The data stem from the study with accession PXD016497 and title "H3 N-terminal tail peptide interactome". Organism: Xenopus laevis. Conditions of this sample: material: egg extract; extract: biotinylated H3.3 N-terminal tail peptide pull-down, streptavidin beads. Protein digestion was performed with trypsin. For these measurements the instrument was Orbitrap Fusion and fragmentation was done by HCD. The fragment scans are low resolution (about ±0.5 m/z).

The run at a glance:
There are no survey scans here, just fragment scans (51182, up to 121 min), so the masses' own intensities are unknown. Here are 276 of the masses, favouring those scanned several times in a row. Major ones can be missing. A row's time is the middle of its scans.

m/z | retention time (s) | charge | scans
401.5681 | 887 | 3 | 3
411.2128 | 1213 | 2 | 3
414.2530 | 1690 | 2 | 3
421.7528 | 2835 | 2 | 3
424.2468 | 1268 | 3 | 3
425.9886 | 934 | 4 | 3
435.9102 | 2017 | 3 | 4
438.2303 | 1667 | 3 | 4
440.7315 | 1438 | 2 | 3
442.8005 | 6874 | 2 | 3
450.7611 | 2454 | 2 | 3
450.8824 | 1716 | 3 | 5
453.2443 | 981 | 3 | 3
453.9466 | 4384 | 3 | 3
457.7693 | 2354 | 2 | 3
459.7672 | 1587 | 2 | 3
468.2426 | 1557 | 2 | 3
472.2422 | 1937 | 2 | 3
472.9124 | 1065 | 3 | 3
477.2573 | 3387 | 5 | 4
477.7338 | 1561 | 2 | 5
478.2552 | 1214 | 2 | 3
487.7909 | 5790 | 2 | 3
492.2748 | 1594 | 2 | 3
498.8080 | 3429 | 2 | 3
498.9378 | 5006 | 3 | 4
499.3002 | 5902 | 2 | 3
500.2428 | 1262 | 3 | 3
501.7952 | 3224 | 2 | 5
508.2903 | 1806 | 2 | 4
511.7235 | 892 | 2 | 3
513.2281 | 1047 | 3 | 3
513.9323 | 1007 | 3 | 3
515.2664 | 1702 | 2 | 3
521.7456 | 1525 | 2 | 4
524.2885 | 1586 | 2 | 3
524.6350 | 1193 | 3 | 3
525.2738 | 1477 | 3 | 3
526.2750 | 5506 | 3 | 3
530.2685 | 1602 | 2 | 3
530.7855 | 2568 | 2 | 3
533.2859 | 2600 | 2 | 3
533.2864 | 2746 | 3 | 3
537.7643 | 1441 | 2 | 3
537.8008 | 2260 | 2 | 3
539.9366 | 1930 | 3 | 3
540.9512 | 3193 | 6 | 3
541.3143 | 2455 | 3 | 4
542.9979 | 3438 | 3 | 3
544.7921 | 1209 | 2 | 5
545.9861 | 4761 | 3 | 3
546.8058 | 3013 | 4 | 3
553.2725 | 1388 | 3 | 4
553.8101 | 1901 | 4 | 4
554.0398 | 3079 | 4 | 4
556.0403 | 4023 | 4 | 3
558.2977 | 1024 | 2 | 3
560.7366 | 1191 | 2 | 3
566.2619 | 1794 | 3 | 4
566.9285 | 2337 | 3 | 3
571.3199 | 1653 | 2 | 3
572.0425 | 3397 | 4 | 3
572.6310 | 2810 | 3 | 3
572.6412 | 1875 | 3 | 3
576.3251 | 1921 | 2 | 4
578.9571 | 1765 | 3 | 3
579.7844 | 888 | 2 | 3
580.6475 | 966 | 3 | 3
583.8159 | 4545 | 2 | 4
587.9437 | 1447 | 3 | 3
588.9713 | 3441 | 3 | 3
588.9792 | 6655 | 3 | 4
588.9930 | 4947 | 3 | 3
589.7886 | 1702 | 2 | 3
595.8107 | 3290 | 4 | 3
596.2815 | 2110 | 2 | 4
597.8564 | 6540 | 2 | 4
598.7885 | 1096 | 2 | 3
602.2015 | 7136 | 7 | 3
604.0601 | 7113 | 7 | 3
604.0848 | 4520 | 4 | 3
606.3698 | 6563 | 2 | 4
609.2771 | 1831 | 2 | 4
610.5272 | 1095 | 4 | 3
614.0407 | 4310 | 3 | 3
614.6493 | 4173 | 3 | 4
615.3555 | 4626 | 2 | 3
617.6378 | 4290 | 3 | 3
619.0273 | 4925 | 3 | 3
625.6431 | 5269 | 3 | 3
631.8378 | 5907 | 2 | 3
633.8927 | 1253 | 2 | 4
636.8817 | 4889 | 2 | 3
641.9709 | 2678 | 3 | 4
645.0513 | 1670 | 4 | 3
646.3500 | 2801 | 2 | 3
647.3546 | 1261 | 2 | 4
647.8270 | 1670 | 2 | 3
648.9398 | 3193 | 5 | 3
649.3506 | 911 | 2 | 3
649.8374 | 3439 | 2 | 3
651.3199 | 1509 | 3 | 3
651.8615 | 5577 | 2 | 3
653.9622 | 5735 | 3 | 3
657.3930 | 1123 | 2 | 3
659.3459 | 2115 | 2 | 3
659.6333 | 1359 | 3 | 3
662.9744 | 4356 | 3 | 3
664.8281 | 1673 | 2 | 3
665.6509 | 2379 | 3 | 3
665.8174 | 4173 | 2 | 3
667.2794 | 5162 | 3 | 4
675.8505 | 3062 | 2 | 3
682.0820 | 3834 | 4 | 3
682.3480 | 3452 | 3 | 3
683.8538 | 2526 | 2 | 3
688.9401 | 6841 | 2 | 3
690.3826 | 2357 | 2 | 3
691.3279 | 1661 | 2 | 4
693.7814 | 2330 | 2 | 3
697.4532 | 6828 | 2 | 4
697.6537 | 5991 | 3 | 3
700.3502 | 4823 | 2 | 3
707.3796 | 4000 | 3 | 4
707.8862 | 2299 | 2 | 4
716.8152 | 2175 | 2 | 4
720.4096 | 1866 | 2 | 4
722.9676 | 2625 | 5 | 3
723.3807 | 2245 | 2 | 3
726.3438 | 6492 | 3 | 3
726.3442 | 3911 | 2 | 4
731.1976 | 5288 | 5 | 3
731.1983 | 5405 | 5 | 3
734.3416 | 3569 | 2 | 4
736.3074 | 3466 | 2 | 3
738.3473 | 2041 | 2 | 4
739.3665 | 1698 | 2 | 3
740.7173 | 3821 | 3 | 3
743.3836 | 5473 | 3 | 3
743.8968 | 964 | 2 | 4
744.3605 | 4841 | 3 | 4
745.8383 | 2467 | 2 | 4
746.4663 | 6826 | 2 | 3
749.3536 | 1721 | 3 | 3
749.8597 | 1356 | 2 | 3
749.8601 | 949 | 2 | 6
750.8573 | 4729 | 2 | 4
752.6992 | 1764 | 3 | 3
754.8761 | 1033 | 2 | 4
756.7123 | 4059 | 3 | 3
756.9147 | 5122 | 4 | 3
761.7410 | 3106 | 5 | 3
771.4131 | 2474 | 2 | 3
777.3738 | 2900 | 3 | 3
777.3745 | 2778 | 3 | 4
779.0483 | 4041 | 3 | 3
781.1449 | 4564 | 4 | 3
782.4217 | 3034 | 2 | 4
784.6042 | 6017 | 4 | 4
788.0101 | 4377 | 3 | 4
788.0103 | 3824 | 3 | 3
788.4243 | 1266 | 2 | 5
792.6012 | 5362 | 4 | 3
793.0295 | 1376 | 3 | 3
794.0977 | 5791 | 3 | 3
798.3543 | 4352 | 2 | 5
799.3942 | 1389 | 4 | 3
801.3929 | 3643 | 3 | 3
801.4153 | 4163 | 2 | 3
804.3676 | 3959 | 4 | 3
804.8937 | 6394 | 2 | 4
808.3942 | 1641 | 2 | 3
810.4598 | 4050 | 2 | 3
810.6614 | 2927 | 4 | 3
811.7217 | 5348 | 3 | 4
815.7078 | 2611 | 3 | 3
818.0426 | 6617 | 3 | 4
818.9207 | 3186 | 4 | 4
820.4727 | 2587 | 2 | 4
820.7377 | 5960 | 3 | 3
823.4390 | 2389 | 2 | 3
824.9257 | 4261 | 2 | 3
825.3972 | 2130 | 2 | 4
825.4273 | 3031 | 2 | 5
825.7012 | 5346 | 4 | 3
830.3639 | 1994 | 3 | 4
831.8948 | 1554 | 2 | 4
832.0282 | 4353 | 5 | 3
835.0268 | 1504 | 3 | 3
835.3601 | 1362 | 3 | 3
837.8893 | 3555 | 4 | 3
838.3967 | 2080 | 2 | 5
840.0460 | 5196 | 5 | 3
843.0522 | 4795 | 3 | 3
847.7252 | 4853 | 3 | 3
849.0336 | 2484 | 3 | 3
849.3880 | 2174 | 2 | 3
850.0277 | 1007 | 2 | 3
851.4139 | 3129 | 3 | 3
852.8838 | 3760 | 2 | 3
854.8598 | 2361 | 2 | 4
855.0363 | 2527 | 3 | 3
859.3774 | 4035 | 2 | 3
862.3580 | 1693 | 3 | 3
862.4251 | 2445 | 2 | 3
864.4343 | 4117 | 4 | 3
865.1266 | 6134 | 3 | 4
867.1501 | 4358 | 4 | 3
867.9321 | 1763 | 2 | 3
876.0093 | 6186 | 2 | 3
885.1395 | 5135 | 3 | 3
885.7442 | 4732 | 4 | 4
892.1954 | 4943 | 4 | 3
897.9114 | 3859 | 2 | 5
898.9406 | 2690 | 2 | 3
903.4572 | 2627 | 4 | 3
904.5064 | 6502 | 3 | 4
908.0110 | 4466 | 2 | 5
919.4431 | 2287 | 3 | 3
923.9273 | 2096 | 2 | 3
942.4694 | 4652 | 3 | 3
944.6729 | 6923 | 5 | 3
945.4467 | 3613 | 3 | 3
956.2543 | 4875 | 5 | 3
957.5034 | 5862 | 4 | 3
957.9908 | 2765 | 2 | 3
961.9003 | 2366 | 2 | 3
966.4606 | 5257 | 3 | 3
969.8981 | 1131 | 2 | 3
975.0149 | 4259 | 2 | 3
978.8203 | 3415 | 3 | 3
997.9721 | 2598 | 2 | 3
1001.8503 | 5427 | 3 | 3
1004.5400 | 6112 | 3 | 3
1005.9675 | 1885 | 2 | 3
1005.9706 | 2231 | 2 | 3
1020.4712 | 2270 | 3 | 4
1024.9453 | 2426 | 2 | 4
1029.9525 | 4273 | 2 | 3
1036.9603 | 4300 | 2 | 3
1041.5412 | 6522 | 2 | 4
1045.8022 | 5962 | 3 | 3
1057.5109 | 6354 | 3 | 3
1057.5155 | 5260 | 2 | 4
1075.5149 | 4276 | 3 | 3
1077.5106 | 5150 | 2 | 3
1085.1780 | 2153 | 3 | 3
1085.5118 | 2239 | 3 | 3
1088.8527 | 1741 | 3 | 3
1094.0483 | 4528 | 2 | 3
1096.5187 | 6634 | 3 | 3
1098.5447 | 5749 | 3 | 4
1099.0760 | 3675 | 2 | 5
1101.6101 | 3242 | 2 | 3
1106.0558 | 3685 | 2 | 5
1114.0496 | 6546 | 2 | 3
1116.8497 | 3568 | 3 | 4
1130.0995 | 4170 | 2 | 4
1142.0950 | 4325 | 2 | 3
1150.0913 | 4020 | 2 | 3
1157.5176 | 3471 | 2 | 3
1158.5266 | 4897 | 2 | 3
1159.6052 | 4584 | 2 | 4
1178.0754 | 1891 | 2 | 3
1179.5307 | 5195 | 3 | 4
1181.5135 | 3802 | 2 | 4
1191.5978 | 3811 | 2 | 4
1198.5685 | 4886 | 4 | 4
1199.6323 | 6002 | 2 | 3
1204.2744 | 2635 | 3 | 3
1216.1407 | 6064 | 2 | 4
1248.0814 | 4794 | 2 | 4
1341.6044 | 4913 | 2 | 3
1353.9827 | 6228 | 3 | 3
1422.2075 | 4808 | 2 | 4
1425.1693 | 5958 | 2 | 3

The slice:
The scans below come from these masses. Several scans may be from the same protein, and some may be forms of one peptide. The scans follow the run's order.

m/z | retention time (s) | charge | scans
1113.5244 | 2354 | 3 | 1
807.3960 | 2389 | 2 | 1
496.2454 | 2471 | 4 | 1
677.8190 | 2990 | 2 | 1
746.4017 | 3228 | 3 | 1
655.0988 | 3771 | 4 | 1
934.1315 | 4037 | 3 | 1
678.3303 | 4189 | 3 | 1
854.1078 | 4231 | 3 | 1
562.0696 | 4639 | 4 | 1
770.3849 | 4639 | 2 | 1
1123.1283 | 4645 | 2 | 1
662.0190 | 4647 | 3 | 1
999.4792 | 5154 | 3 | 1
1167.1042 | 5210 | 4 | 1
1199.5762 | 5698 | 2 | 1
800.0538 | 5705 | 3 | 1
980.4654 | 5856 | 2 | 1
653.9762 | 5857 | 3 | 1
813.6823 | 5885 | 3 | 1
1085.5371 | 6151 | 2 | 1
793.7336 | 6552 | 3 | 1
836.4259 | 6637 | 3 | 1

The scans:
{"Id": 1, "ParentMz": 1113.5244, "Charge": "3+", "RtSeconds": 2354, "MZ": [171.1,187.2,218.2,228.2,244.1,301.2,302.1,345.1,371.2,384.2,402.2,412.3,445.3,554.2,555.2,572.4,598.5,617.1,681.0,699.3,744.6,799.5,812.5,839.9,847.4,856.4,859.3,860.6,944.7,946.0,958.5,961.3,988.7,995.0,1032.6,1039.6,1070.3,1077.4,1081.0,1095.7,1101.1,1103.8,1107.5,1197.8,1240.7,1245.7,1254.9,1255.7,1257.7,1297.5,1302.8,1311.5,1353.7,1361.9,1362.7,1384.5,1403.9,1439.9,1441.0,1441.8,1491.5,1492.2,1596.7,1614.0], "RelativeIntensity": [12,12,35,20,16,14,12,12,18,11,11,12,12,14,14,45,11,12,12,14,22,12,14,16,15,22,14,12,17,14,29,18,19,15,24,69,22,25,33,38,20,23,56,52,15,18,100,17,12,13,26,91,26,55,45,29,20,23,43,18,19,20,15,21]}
Marked peaks: none
Call: not identified

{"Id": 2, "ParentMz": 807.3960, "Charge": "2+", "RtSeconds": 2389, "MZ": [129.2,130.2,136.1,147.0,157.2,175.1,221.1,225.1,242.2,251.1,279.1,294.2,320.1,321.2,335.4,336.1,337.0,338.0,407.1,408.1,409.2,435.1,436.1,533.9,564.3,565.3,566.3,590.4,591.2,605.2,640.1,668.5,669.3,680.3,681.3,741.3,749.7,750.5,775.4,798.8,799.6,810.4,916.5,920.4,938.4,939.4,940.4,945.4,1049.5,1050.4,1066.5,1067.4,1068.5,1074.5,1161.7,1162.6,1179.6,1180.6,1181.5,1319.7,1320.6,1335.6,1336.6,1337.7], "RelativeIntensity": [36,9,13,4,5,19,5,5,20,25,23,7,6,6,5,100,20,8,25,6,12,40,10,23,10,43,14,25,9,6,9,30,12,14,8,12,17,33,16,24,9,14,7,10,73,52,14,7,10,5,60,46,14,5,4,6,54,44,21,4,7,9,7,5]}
Marked peaks: 175.1 -> y1, 409.2 -> y3, 565.3 -> y5, 680.3 -> y6, 938.4 -> y8, 1066.5 -> y9, 533.9 -> y9(2+), 1179.6 -> y10, 590.4 -> y10(2+), 640.1 -> y11(2+), 1335.6 -> y12, 668.5 -> y12(2+), 279.1 -> b2, 336.1 -> b3, 435.1 -> b4, 1049.5 -> b9, 157.2 -> y1-H2O, 320.1 -> y2-H2O, 920.4 -> y8-H2O, 1162.6 -> y10-NH3, 916.5 -> b8-H2O, 251.1 -> a2, 407.1 -> a4, 136.1 -> Imm-Y, 436.1 -> b4 M+1, 566.3 -> y5 M+1, 939.4 -> y8 M+1, 1050.4 -> b9 M+1, 1067.4 -> y9 M+1, 1180.6 -> y10 M+1, 1336.6 -> y12 M+1
Call: DYGVLKEEDGVAYR, confident, 99%

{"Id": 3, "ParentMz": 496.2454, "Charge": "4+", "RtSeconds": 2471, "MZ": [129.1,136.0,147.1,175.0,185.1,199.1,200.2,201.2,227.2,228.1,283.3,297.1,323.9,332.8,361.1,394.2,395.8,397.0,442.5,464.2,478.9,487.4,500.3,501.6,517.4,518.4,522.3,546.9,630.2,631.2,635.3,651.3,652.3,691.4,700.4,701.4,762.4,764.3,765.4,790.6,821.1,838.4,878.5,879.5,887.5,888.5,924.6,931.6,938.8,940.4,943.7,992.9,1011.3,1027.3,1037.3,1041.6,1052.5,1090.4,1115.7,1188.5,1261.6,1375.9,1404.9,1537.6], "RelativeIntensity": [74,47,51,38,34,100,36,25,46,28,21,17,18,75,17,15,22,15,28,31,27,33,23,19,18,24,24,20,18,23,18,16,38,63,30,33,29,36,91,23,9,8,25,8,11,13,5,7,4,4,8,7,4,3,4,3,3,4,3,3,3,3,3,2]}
Marked peaks: none
Call: unassigned

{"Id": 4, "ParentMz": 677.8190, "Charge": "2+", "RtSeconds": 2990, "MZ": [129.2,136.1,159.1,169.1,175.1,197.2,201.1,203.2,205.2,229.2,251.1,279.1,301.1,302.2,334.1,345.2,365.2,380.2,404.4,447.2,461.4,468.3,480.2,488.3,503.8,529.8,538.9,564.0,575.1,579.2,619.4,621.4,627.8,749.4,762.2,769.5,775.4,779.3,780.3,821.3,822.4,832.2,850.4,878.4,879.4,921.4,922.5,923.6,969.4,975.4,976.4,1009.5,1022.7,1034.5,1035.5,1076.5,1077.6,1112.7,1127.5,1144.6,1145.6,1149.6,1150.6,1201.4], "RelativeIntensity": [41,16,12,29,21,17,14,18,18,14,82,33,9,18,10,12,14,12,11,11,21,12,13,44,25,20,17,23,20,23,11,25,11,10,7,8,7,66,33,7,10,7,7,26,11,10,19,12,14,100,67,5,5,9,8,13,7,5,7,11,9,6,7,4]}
Marked peaks: 175.1 -> y1, 345.2 -> y3, 779.3 -> y7, 878.4 -> y8, 975.4 -> y9, 488.3 -> y9(2+), 1076.5 -> y10, 538.9 -> y10(2+), 279.1 -> b2, 380.2 -> b3, 251.1 -> a2, 136.1 -> Imm-Y, 879.4 -> y8 M+1, 976.4 -> y9 M+1, 1077.6 -> y10 M+1
Call: DYTPVCTTELGR, confident, 99%

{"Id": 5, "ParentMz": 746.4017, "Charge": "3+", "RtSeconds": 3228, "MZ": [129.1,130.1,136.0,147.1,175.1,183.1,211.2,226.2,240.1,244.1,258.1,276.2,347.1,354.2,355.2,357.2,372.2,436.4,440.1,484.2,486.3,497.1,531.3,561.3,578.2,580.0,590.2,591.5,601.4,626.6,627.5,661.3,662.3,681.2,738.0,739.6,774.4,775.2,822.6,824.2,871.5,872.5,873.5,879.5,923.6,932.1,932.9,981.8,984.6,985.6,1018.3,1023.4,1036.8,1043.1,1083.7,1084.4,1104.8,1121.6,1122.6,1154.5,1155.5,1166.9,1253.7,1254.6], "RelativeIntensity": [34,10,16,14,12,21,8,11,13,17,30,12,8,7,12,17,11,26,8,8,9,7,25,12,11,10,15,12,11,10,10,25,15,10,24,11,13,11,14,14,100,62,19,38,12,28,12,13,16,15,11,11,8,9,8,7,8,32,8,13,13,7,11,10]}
Marked peaks: 590.2 -> y5, 661.3 -> y6, 774.4 -> y7, 871.5 -> y8, 436.4 -> y8(2+), 984.6 -> y9, 1083.7 -> y10, 932.1 -> y17(2+), 981.8 -> y18(2+), 276.2 -> b3, 1154.5 -> b11, 578.2 -> b11(2+), 1253.7 -> b12, 258.1 -> b3-H2O, 357.2 -> b4-H2O, 147.1 -> a2, 347.1 -> a4, 175.1 -> y1 or b2, 872.5 -> y8 M+1, 1254.6 -> b12 M+1
Call: SSTVGLQETHNVLPLASSQIR, probable, 90%

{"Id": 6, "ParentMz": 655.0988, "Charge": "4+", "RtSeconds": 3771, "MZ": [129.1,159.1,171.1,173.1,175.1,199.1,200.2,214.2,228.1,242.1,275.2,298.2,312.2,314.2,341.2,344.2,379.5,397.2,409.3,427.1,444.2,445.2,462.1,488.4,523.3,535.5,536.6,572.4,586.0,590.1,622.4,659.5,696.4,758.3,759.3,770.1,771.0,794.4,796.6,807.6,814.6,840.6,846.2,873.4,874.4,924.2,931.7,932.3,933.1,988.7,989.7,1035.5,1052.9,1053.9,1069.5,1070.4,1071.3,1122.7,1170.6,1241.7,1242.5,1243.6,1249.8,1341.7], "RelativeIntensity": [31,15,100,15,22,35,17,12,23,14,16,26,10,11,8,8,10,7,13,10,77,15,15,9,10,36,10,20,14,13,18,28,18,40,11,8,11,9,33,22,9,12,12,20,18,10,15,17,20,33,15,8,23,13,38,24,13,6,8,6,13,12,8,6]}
Marked peaks: 175.1 -> y1, 444.2 -> y4, 758.3 -> y6, 873.4 -> y7, 1069.5 -> y9, 535.5 -> y9(2+), 1170.6 -> y10, 586.0 -> y10(2+), 1241.7 -> y11, 796.6 -> y14(2+), 846.2 -> y15(2+), 932.3 -> y17(2+), 988.7 -> y18(2+), 659.5 -> y18(3+), 1052.9 -> y19(2+), 199.1 -> b2, 314.2 -> b3, 427.1 -> y4-NH3, 814.6 -> b16-H2O(2+), 171.1 -> a2, 159.1 -> Imm-W, 445.2 -> y4 M+1, 759.3 -> y6 M+1, 1070.4 -> y9 M+1
Call: VVDSLQLTAVHNVATPVDWKPGDR, confident, 99%

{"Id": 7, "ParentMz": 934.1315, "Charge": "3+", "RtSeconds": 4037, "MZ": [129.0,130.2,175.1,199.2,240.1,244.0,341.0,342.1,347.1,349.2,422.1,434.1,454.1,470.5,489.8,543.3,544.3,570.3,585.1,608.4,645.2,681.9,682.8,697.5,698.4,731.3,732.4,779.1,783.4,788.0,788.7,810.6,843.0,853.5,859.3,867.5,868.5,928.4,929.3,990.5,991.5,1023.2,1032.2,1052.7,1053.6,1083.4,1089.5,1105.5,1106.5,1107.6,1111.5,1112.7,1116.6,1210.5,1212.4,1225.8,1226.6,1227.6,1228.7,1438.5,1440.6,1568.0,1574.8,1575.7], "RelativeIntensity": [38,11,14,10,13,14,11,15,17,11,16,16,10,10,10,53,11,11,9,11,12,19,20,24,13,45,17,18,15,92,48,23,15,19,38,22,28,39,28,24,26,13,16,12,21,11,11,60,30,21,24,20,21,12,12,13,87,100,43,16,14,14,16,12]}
Marked peaks: 175.1 -> y1, 347.1 -> y3, 543.3 -> y5, 731.3 -> y7, 859.3 -> y8, 990.5 -> y9, 1105.5 -> y10, 681.9 -> y12(2+), 1574.8 -> y14, 788.0 -> y14(2+), 1052.7 -> y19(2+), 1116.6 -> y20(2+), 697.5 -> b6, 349.2 -> b6(2+), 810.6 -> b7, 867.5 -> b8, 1111.5 -> b10, 1226.6 -> b11, 1227.6 -> b22(2+), 129.0 -> a1, 928.4 -> precursor-H2O(3+), 544.3 -> y5 M+1, 698.4 -> b6 M+1, 732.4 -> y7 M+1, 1106.5 -> y10 M+1, 1575.7 -> y14 M+1
Call: RELAVQLGMLDPDEKDMQGMPVTAR, confident, 99%

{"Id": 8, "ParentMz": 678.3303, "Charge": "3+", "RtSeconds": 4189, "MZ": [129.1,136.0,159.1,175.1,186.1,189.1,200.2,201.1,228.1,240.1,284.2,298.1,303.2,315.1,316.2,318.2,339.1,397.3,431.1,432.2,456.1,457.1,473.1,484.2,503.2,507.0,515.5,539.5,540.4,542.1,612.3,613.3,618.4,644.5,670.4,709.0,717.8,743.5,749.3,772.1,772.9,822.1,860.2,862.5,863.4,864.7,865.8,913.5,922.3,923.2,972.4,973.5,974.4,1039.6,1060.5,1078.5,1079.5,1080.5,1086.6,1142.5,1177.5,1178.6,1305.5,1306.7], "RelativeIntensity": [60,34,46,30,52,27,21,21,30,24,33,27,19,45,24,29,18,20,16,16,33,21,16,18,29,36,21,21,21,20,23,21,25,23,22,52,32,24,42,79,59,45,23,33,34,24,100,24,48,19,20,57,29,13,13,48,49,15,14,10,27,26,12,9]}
Marked peaks: 318.2 -> y4, 503.2 -> y6, 618.4 -> y7, 749.3 -> y8, 862.5 -> y9, 1078.5 -> y11, 1177.5 -> y12, 717.8 -> y14(2+), 860.2 -> y16(2+), 186.1 -> b2, 315.1 -> b3, 129.1 -> y1-H2O, 1060.5 -> y11-H2O, 644.5 -> y13-H2O(2+), 972.4 -> y18-H2O(2+), 298.1 -> b3-NH3, 484.2 -> b4-NH3, 159.1 -> Imm-W
Call: ANEWVQQVSELMDGKGGGK, confident, 99%

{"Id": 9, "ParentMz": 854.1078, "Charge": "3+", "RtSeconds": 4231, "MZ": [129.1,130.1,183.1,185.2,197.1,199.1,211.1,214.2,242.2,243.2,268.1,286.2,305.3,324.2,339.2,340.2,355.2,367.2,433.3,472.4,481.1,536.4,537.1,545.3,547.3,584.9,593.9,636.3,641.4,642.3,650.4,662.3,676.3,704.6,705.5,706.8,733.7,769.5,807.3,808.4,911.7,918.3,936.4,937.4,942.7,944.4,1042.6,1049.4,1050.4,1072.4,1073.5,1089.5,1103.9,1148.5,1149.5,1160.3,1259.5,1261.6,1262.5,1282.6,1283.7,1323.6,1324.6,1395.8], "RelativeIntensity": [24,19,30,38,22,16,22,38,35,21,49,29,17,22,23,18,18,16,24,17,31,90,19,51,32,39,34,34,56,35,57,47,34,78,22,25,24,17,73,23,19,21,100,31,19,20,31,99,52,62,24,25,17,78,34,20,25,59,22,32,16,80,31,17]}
Marked peaks: 305.3 -> y3, 433.3 -> y5, 547.3 -> y6, 676.3 -> y7, 807.3 -> y8, 936.4 -> y9, 1049.4 -> y10, 1148.5 -> y11, 1261.6 -> y12, 1103.9 -> y20(2+), 1160.3 -> y21(2+), 242.2 -> b2, 355.2 -> b3, 1089.5 -> b9, 545.3 -> b9(2+), 593.9 -> b10(2+), 650.4 -> b11(2+), 706.8 -> b12(2+), 129.1 -> y1-H2O, 918.3 -> y9-H2O, 944.4 -> b8-NH3, 1072.4 -> b9-NH3, 641.4 -> b11-H2O(2+), 214.2 -> a2, 808.4 -> y8 M+1, 937.4 -> y9 M+1, 1050.4 -> y10 M+1, 1073.5 -> b9-NH3 M+1, 1149.5 -> y11 M+1, 1262.5 -> y12 M+1
Call: QLIEEHPNQPLLVLEMENGASAK, confident, 99%

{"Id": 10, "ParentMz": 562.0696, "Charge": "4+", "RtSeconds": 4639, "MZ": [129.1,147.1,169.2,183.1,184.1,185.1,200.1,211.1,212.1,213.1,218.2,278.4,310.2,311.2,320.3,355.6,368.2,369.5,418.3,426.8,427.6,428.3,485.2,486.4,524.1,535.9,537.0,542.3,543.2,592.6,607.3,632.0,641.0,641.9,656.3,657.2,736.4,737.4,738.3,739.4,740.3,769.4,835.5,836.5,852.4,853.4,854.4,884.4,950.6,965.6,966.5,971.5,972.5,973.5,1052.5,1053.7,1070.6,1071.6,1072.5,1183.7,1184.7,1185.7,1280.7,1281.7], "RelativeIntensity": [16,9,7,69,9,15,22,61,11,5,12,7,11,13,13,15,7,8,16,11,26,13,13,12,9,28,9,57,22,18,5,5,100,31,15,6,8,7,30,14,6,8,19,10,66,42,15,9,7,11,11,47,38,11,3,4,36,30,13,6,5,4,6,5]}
Marked peaks: 147.1 -> y1, 218.2 -> y2, 418.3 -> y4, 278.4 -> y5(2+), 656.3 -> y6, 769.4 -> y7, 884.4 -> y8, 971.5 -> y9, 1070.6 -> y10, 535.9 -> y10(2+), 1183.7 -> y11, 592.6 -> y11(2+), 1280.7 -> y12, 641.0 -> y12(2+), 427.6 -> y12(3+), 966.5 -> y19(2+), 485.2 -> b5, 542.3 -> b6, 320.3 -> b7(2+), 738.3 -> b8, 852.4 -> b9, 426.8 -> b9(2+), 965.6 -> b10, 129.1 -> y1-H2O, 200.1 -> y2-H2O, 1052.5 -> y10-H2O, 1053.7 -> y10-NH3, 632.0 -> y12-H2O(2+), 835.5 -> b9-NH3, 543.2 -> b6 M+1, 657.2 -> y6 M+1, 739.4 -> b8 M+1, 836.5 -> b9-NH3 M+1, 853.4 -> b9 M+1, 1071.6 -> y10 M+1, 1184.7 -> y11 M+1, 1281.7 -> y12 M+1
Call: KEGGLGPVNIPLVSDLTHSIAK, confident, 99%

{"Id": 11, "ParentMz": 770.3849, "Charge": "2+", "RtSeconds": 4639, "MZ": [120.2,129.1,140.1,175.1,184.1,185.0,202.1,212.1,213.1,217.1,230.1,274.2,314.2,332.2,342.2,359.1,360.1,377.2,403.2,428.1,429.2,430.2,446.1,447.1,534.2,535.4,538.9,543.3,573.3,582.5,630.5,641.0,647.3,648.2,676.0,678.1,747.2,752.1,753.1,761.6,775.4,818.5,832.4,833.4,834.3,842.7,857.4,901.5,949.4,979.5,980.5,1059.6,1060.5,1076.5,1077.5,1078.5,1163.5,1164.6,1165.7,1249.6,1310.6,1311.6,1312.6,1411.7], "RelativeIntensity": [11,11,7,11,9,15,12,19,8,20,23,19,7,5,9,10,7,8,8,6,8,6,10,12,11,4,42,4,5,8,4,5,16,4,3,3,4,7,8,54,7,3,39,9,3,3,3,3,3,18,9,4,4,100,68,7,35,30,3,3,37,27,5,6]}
Marked peaks: 175.1 -> y1, 274.2 -> y2, 403.2 -> y3, 534.2 -> y4, 647.3 -> y5, 775.4 -> y6, 832.4 -> y7, 979.5 -> y8, 1076.5 -> y9, 538.9 -> y9(2+), 1163.5 -> y10, 582.5 -> y10(2+), 1310.6 -> y11, 1411.7 -> y12, 230.1 -> b2, 377.2 -> b3, 1059.6 -> y9-NH3, 573.3 -> y10-H2O(2+), 212.1 -> b2-H2O, 359.1 -> b3-H2O, 446.1 -> b4-H2O, 447.1 -> b4-NH3, 543.3 -> b5-H2O, 747.2 -> b7-H2O, 1249.6 -> b11-NH3, 202.1 -> a2, 761.6 -> precursor-H2O(2+), 120.2 -> Imm-F, 535.4 -> y4 M+1, 648.2 -> y5 M+1, 833.4 -> y7 M+1, 980.5 -> y8 M+1, 1077.5 -> y9 M+1, 1164.6 -> y10 M+1, 1311.6 -> y11 M+1
Call: QTFSPFGQIMEVR, confident, 99%

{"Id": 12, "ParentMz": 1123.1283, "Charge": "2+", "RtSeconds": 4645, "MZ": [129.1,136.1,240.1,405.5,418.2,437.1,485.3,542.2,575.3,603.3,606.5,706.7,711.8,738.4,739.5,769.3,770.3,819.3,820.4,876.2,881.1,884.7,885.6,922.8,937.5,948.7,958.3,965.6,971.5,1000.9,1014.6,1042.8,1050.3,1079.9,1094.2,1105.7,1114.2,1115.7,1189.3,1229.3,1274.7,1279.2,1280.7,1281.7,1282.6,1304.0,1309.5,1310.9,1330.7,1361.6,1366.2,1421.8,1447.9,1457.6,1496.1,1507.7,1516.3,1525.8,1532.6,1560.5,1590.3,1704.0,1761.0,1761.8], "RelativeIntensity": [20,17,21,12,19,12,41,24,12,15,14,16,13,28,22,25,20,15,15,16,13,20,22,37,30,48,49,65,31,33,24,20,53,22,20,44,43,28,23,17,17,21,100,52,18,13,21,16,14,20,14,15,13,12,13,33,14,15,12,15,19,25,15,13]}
Same neutral mass as scan 10, at another charge and at about the same time. The peaks in common include that scan's b5, b6, b8, b10, y4, y9 and y12.
Marked peaks: 418.2 -> y4, 971.5 -> y9, 1280.7 -> y12, 1507.7 -> y14, 1704.0 -> y16, 1761.0 -> y17, 881.1 -> y17(2+), 485.3 -> b5, 542.2 -> b6, 738.4 -> b8, 965.6 -> b10, 1274.7 -> b13, 958.3 -> b19(2+), 1014.6 -> b20(2+), 129.1 -> y1-H2O, 240.1 -> b2-H2O, 937.5 -> a10 or y18(2+), 1050.3 -> b21(2+) or y21-H2O(2+), 1114.2 -> precursor-H2O(2+), 1281.7 -> y12 M+1, 1761.8 -> y17 M+1
Call: KEGGLGPVNIPLVSDLTHSIAK, confident, 99%

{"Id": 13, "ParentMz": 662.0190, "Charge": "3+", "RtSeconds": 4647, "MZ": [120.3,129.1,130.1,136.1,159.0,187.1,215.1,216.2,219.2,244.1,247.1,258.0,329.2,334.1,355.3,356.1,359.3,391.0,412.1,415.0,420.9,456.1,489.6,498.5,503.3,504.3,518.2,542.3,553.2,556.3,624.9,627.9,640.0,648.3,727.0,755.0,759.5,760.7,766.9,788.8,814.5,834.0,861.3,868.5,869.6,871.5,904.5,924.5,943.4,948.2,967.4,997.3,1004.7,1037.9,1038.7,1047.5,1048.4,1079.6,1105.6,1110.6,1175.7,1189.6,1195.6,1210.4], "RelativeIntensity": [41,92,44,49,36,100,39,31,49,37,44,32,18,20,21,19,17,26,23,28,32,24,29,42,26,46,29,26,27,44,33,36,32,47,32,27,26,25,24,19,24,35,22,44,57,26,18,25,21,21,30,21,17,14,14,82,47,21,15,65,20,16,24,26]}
Marked peaks: 334.1 -> y5(2+), 391.0 -> y6(2+), 1047.5 -> y9, 1175.7 -> y10, 834.0 -> y15(2+), 869.6 -> y16(2+), 943.4 -> y17(2+), 247.1 -> b2, 518.2 -> b10(2+), 129.1 -> y1-H2O, 219.2 -> a2, 120.3 -> Imm-F, 136.1 -> Imm-Y, 1048.4 -> y9 M+1
Call: VFAFDAASKPGLLDYELK, confident, 98%

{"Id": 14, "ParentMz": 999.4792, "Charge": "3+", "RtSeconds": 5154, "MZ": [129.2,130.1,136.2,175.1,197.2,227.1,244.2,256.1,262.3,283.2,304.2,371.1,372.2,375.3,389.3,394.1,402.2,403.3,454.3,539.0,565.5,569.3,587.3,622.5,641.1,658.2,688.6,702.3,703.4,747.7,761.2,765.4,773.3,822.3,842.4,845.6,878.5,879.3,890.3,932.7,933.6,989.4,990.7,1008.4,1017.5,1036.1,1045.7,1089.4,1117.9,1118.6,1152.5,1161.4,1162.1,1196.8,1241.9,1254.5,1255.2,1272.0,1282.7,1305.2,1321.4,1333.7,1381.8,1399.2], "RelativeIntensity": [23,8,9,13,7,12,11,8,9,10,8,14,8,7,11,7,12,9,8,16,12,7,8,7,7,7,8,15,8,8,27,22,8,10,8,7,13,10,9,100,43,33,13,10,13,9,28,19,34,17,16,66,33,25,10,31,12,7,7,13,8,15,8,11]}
Marked peaks: 175.1 -> y1, 402.2 -> y3, 702.3 -> y6, 773.3 -> y7, 565.5 -> y10(2+), 761.2 -> y13(2+), 932.7 -> y16(2+), 989.4 -> y17(2+), 1045.7 -> y18(2+), 1089.4 -> y19(2+), 1117.9 -> y20(2+), 1161.4 -> y21(2+), 1196.8 -> y22(2+), 1254.5 -> y23(2+), 389.3 -> b4, 454.3 -> b10(2+), 256.1 -> y2-H2O, 227.1 -> b2-H2O, 371.1 -> b4-H2O, 587.3 -> b6-H2O, 658.2 -> b7-H2O, 304.2 -> a3, 136.2 -> Imm-Y, 703.4 -> y6 M+1
Call: [Acetyl]-SDSGTDASGSLIPMDLYDRVTAQGDKVR, confident, 99%

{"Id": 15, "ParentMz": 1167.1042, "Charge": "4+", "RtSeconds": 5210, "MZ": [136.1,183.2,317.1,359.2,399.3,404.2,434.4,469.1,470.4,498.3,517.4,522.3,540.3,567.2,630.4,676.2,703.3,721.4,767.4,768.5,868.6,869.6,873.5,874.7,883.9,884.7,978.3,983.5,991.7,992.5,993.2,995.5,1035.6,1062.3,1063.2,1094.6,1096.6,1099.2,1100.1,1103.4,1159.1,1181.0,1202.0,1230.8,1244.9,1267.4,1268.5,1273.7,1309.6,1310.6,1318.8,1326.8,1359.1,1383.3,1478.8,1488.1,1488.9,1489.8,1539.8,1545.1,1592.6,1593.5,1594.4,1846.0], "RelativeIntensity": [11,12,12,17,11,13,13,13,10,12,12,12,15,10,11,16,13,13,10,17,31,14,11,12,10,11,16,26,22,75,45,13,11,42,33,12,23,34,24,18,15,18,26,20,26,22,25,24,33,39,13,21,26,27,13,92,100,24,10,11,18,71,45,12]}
Marked peaks: none
Call: no peptide assigned

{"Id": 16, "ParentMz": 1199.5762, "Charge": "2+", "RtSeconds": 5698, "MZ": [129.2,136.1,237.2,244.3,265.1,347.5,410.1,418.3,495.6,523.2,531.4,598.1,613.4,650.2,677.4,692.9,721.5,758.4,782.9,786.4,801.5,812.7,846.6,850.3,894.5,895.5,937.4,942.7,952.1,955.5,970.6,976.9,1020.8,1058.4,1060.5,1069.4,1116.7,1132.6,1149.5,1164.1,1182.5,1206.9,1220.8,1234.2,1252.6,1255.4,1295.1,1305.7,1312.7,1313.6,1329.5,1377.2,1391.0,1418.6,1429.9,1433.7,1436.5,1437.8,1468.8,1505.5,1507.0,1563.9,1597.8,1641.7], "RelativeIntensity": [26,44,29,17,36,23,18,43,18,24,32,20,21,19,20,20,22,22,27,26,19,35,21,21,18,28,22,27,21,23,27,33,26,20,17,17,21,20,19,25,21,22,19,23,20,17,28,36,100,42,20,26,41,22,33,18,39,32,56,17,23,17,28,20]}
Marked peaks: 418.3 -> y4, 531.4 -> y5, 758.4 -> y7, 1149.5 -> y10, 1312.7 -> y11, 1468.8 -> y13, 1597.8 -> y14, 265.1 -> b2, 801.5 -> b7, 129.2 -> y1-H2O, 1132.6 -> y10-NH3, 970.6 -> b9-NH3, 1069.4 -> b10-NH3, 237.2 -> a2, 1313.6 -> y11 M+1
Call: YTYTSNAEGVYEFDNLLATVK, confident, 99%

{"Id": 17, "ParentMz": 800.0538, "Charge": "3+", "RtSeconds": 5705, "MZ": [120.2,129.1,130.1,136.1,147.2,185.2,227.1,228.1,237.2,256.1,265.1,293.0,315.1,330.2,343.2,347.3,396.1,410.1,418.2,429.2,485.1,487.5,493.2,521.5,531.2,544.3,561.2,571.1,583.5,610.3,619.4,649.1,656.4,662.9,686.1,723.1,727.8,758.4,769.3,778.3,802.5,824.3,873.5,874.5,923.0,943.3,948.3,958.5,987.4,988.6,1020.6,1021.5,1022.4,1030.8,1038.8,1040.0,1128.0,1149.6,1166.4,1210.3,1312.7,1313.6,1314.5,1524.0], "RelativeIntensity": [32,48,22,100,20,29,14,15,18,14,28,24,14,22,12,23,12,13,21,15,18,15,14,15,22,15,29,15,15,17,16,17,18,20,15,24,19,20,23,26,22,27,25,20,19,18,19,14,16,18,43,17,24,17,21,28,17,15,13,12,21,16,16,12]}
Same neutral mass as scan 16, in a different charge state and at about the same time. Shared peaks include scan 16's b2, y4, y5, y7, y10 and y11.
Marked peaks: 147.2 -> y1, 347.3 -> y3, 418.2 -> y4, 531.2 -> y5, 758.4 -> y7, 873.5 -> y8, 1020.6 -> y9, 1149.6 -> y10, 1312.7 -> y11, 265.1 -> b2, 987.4 -> b9, 129.1 -> y1-H2O, 228.1 -> y2-H2O, 330.2 -> y3-NH3, 410.1 -> b3-H2O, 237.2 -> a2, 120.2 -> Imm-F, 136.1 -> Imm-Y, 1021.5 -> y9 M+1, 1313.6 -> y11 M+1
Call: YTYTSNAEGVYEFDNLLATVK, confident, 99%

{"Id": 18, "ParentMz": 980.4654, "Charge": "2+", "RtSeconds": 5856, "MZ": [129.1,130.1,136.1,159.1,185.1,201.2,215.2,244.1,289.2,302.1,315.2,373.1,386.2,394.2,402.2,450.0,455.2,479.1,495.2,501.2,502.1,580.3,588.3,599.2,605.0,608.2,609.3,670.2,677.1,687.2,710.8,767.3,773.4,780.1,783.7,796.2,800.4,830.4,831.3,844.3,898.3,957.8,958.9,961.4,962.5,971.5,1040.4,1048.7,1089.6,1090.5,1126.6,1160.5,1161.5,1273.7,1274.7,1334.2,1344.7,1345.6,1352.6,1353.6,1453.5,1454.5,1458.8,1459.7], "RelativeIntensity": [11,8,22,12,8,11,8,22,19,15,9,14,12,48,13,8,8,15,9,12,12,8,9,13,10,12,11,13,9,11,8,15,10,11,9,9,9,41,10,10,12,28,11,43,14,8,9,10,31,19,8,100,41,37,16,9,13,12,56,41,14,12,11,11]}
Marked peaks: 289.2 -> y3, 402.2 -> y4, 773.4 -> y7, 830.4 -> y8, 961.4 -> y9, 1089.6 -> y10, 1160.5 -> y11, 1273.7 -> y12, 1344.7 -> y13, 1458.8 -> y14, 302.1 -> b2, 373.1 -> b3, 687.2 -> b6, 800.4 -> b7, 215.2 -> y2-NH3, 599.2 -> b5-NH3, 670.2 -> b6-NH3, 588.3 -> y5 or a5, 971.5 -> precursor-H2O(2+), 831.3 -> y8 M+1, 962.5 -> y9 M+1, 1090.5 -> y10 M+1, 1161.5 -> y11 M+1, 1274.7 -> y12 M+1, 1345.6 -> y13 M+1, 1459.7 -> y14 M+1
Call: WDAENAIAQMGGQWLGGR, probable, 90%

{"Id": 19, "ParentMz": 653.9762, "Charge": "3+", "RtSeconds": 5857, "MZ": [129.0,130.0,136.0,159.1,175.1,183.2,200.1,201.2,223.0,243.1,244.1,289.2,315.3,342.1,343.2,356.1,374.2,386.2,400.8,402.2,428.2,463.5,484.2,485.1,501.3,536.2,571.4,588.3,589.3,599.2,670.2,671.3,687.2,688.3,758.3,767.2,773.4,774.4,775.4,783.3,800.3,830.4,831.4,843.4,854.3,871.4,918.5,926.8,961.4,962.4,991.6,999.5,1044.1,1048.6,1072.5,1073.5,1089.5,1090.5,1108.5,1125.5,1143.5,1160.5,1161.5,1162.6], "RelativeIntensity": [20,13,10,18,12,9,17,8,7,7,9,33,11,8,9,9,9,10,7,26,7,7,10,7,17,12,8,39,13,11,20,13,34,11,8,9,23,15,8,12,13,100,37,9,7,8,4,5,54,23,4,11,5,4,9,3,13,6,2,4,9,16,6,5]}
Same neutral mass as scan 18, in a different charge state and at about the same time. Shared peaks include scan 18's b7, y3, y4, y7, y8, y9, y10 and y11.
Marked peaks: 175.1 -> y1, 289.2 -> y3, 402.2 -> y4, 588.3 -> y5, 773.4 -> y7, 830.4 -> y8, 961.4 -> y9, 1089.5 -> y10, 1160.5 -> y11, 687.2 -> b6, 800.3 -> b7, 871.4 -> b8, 999.5 -> b9, 1143.5 -> y11-NH3, 484.2 -> b4-H2O, 599.2 -> b5-NH3, 670.2 -> b6-NH3, 783.3 -> b7-NH3, 854.3 -> b8-NH3, 159.1 -> Imm-W, 589.3 -> y5 M+1, 688.3 -> b6 M+1, 831.4 -> y8 M+1, 962.4 -> y9 M+1, 1090.5 -> y10 M+1, 1161.5 -> y11 M+1
Call: WDAENAIAQMGGQWLGGR, confident, 99%

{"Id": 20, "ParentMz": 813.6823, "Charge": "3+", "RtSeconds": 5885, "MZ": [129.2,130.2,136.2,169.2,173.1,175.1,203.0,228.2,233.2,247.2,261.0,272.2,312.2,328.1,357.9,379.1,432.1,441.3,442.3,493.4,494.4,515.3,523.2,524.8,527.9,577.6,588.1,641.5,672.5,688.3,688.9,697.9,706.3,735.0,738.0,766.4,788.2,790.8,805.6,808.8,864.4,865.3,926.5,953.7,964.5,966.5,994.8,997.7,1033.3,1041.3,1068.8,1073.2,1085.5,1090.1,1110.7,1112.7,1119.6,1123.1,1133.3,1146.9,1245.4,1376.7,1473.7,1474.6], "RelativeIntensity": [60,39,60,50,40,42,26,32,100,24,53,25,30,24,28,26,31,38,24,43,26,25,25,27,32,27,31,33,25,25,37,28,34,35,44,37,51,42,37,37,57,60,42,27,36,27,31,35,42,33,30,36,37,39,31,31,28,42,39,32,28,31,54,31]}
Marked peaks: 175.1 -> y1, 312.2 -> y2, 441.3 -> y3, 864.4 -> y6, 1110.7 -> y8, 1376.7 -> y10, 688.9 -> y10(2+), 1473.7 -> y11, 966.5 -> y16(2+), 261.0 -> b2, 788.2 -> b14(2+), 233.2 -> a2, 523.2 -> b10-H2O(2+) or b10-NH3(2+), 136.2 -> Imm-Y, 1474.6 -> y11 M+1
Call: M[Oxidation]IMDTAGNDPYCFVEFFEHR isolated at M+1, probable, 85%; MIM[Oxidation]DTAGNDPYCFVEFFEHR isolated at M+1, unlikely, 10%

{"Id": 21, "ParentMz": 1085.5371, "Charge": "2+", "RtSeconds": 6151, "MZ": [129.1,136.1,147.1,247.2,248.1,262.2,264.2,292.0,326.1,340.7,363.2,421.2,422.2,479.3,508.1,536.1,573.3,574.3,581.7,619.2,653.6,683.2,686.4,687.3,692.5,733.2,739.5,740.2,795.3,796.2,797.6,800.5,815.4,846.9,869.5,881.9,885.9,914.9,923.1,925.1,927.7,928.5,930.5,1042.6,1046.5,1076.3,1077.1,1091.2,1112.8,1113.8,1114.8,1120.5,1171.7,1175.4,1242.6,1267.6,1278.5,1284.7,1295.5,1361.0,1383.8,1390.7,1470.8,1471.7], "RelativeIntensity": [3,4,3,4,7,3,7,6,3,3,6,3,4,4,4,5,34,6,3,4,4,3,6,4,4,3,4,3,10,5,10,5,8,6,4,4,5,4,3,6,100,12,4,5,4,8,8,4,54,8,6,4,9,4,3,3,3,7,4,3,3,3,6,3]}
Marked peaks: 147.1 -> y1, 248.1 -> y2, 363.2 -> y3, 573.3 -> y5, 686.4 -> y6, 815.4 -> y7, 928.5 -> y8, 1042.6 -> y9, 1171.7 -> y10, 1284.7 -> y11, 1470.8 -> y13, 292.0 -> b2, 1242.6 -> b11, 129.1 -> y1-H2O, 1267.6 -> y11-NH3, 421.2 -> b3-H2O, 422.2 -> b3-NH3, 479.3 -> b4-NH3, 683.2 -> b6-NH3, 740.2 -> b7-NH3, 869.5 -> b8-NH3, 264.2 -> a2, 136.1 -> Imm-Y, 574.3 -> y5 M+1, 1471.7 -> y13 M+1
Call: QYFGGFGEIENIELPIDTK, confident, 99%

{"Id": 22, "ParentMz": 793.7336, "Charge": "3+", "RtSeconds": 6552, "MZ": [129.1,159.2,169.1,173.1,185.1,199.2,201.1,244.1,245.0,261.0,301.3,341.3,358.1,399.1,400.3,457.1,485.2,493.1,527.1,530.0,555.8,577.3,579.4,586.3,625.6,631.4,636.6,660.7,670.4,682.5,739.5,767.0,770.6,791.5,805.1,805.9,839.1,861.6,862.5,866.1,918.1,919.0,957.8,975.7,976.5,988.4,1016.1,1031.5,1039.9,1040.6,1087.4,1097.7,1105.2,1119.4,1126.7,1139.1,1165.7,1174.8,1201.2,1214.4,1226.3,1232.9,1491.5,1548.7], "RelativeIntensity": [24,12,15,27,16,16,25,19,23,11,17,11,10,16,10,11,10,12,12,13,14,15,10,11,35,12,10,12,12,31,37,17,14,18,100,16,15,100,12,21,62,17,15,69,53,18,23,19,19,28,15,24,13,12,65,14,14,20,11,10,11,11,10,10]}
Marked peaks: 625.6 -> y10(2+), 682.5 -> y11(2+), 805.1 -> y13(2+), 861.6 -> y14(2+), 918.1 -> y15(2+), 975.7 -> y16(2+), 1039.9 -> y17(2+), 1097.7 -> y18(2+), 129.1 -> b2, 301.3 -> b4, 244.1 -> y2-H2O, 245.0 -> y2-NH3, 527.1 -> b6-H2O, 739.5 -> y12(2+) or b14(2+)
Call: GAGDEDLLMLDIYAIEELRSR, confident, 99%

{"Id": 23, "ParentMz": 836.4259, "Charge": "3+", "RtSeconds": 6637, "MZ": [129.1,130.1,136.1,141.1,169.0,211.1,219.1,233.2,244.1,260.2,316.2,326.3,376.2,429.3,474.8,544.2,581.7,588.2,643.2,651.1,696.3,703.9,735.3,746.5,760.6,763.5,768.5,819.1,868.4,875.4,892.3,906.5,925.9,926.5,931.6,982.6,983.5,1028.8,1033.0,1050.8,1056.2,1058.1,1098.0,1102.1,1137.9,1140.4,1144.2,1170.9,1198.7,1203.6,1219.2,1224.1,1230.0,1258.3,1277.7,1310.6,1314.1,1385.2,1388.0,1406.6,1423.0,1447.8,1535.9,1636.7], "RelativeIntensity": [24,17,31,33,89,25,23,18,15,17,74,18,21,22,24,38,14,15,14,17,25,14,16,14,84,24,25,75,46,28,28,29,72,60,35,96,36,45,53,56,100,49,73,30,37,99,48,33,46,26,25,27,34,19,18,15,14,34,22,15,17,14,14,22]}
Marked peaks: 260.2 -> y2, 763.5 -> y6, 892.3 -> y7, 1277.7 -> y11, 1406.6 -> y12, 703.9 -> y12(2+), 1535.9 -> y13, 768.5 -> y13(2+), 1636.7 -> y14, 819.1 -> y14(2+), 868.4 -> y15(2+), 925.9 -> y16(2+), 982.6 -> y17(2+), 1056.2 -> y18(2+), 1140.4 -> y20(2+), 760.6 -> y20(3+), 326.3 -> b3, 544.2 -> b5, 129.1 -> y1-H2O, 746.5 -> y6-NH3, 875.4 -> y7-NH3, 211.1 -> b2-H2O, 136.1 -> Imm-Y
Call: [Acetyl]-SVPAFIDVTEEDQAAELRAYLK, confident, 99%

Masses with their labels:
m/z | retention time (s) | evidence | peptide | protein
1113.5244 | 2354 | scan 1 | no label | -
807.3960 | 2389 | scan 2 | DYGVLKEEDGVAYR | Peroxiredoxin-2 (A0A974HUI4)
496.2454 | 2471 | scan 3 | no label | -
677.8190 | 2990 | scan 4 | DYTPVCTTELGR | prdx6.S
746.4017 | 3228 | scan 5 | SSTVGLQETHNVLPLASSQIR | cog1.S
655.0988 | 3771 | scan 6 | VVDSLQLTAVHNVATPVDWKPGDR | prdx6.S
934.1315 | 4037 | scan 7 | RELAVQLGMLDPDEKDMQGMPVTAR | prdx6.S
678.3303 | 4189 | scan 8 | ANEWVQQVSELMDGKGGGK | Alanine--tRNA ligase (B1WBD3)
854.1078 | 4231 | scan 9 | QLIEEHPNQPLLVLEMENGASAK | Alanine--tRNA ligase (B1WBD3)
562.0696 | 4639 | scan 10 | KEGGLGPVNIPLVSDLTHSIAK | Peroxiredoxin-2 (A0A974HUI4)
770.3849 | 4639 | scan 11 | QTFSPFGQIMEVR | RRM domain-containing protein (A0A974HQY0)
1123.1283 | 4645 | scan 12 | KEGGLGPVNIPLVSDLTHSIAK | Peroxiredoxin-2 (A0A974HUI4)
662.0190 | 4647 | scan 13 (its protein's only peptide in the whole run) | VFAFDAASKPGLLDYELK | irf2bpl-a (or a close relative) (rests on one peptide)
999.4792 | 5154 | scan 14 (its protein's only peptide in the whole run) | [Acetyl]-SDSGTDASGSLIPMDLYDRVTAQGDKVR | wars1.L (rests on one peptide)
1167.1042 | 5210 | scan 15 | no label | -
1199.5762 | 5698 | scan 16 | YTYTSNAEGVYEFDNLLATVK | Alanine--tRNA ligase (B1WBD3)
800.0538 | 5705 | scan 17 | YTYTSNAEGVYEFDNLLATVK | Alanine--tRNA ligase (B1WBD3)
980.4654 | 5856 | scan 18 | WDAENAIAQMGGQWLGGR | RRM domain-containing protein (A0A974HQY0)
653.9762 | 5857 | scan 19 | WDAENAIAQMGGQWLGGR | RRM domain-containing protein (A0A974HQY0)
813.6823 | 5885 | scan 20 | M[Oxidation]IMDTAGNDPYCFVEFFEHR isolated at M+1 (site uncertain) | RRM domain-containing protein (A0A974HQY0)
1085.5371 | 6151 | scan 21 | QYFGGFGEIENIELPIDTK | hnrnpdl-a
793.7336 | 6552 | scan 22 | GAGDEDLLMLDIYAIEELRSR | Alanine--tRNA ligase (B1WBD3)
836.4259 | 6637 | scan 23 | [Acetyl]-SVPAFIDVTEEDQAAELRAYLK | eif3m

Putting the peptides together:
- Scans 2, 10 and 12: 2 peptides of Peroxiredoxin-2 (XELAEV_18019080mg, A0A974HUI4). These scans cover residues 96-131 of its 202 residues.
- Scans 4, 6 and 7: 3 peptides of Peroxiredoxin-6 (prdx6.S, Q7SYQ4). These scans cover residues 41-52, 107-131 and 162-185 of its 224 residues.
- Scans 8, 9, 16, 17 and 22: 4 peptides of Alanine--tRNA ligase (LOC100158432, B1WBD3). These scans cover residues 456-476, 487-507, 847-869 and 916-934 of its 968 residues.
- Scans 11, 18, 19 and 20: 3 peptides of RRM domain-containing protein (XELAEV_18020360mg, A0A974HQY0). These scans cover residues 104-123, 207-224 and 281-293 of its 434 residues.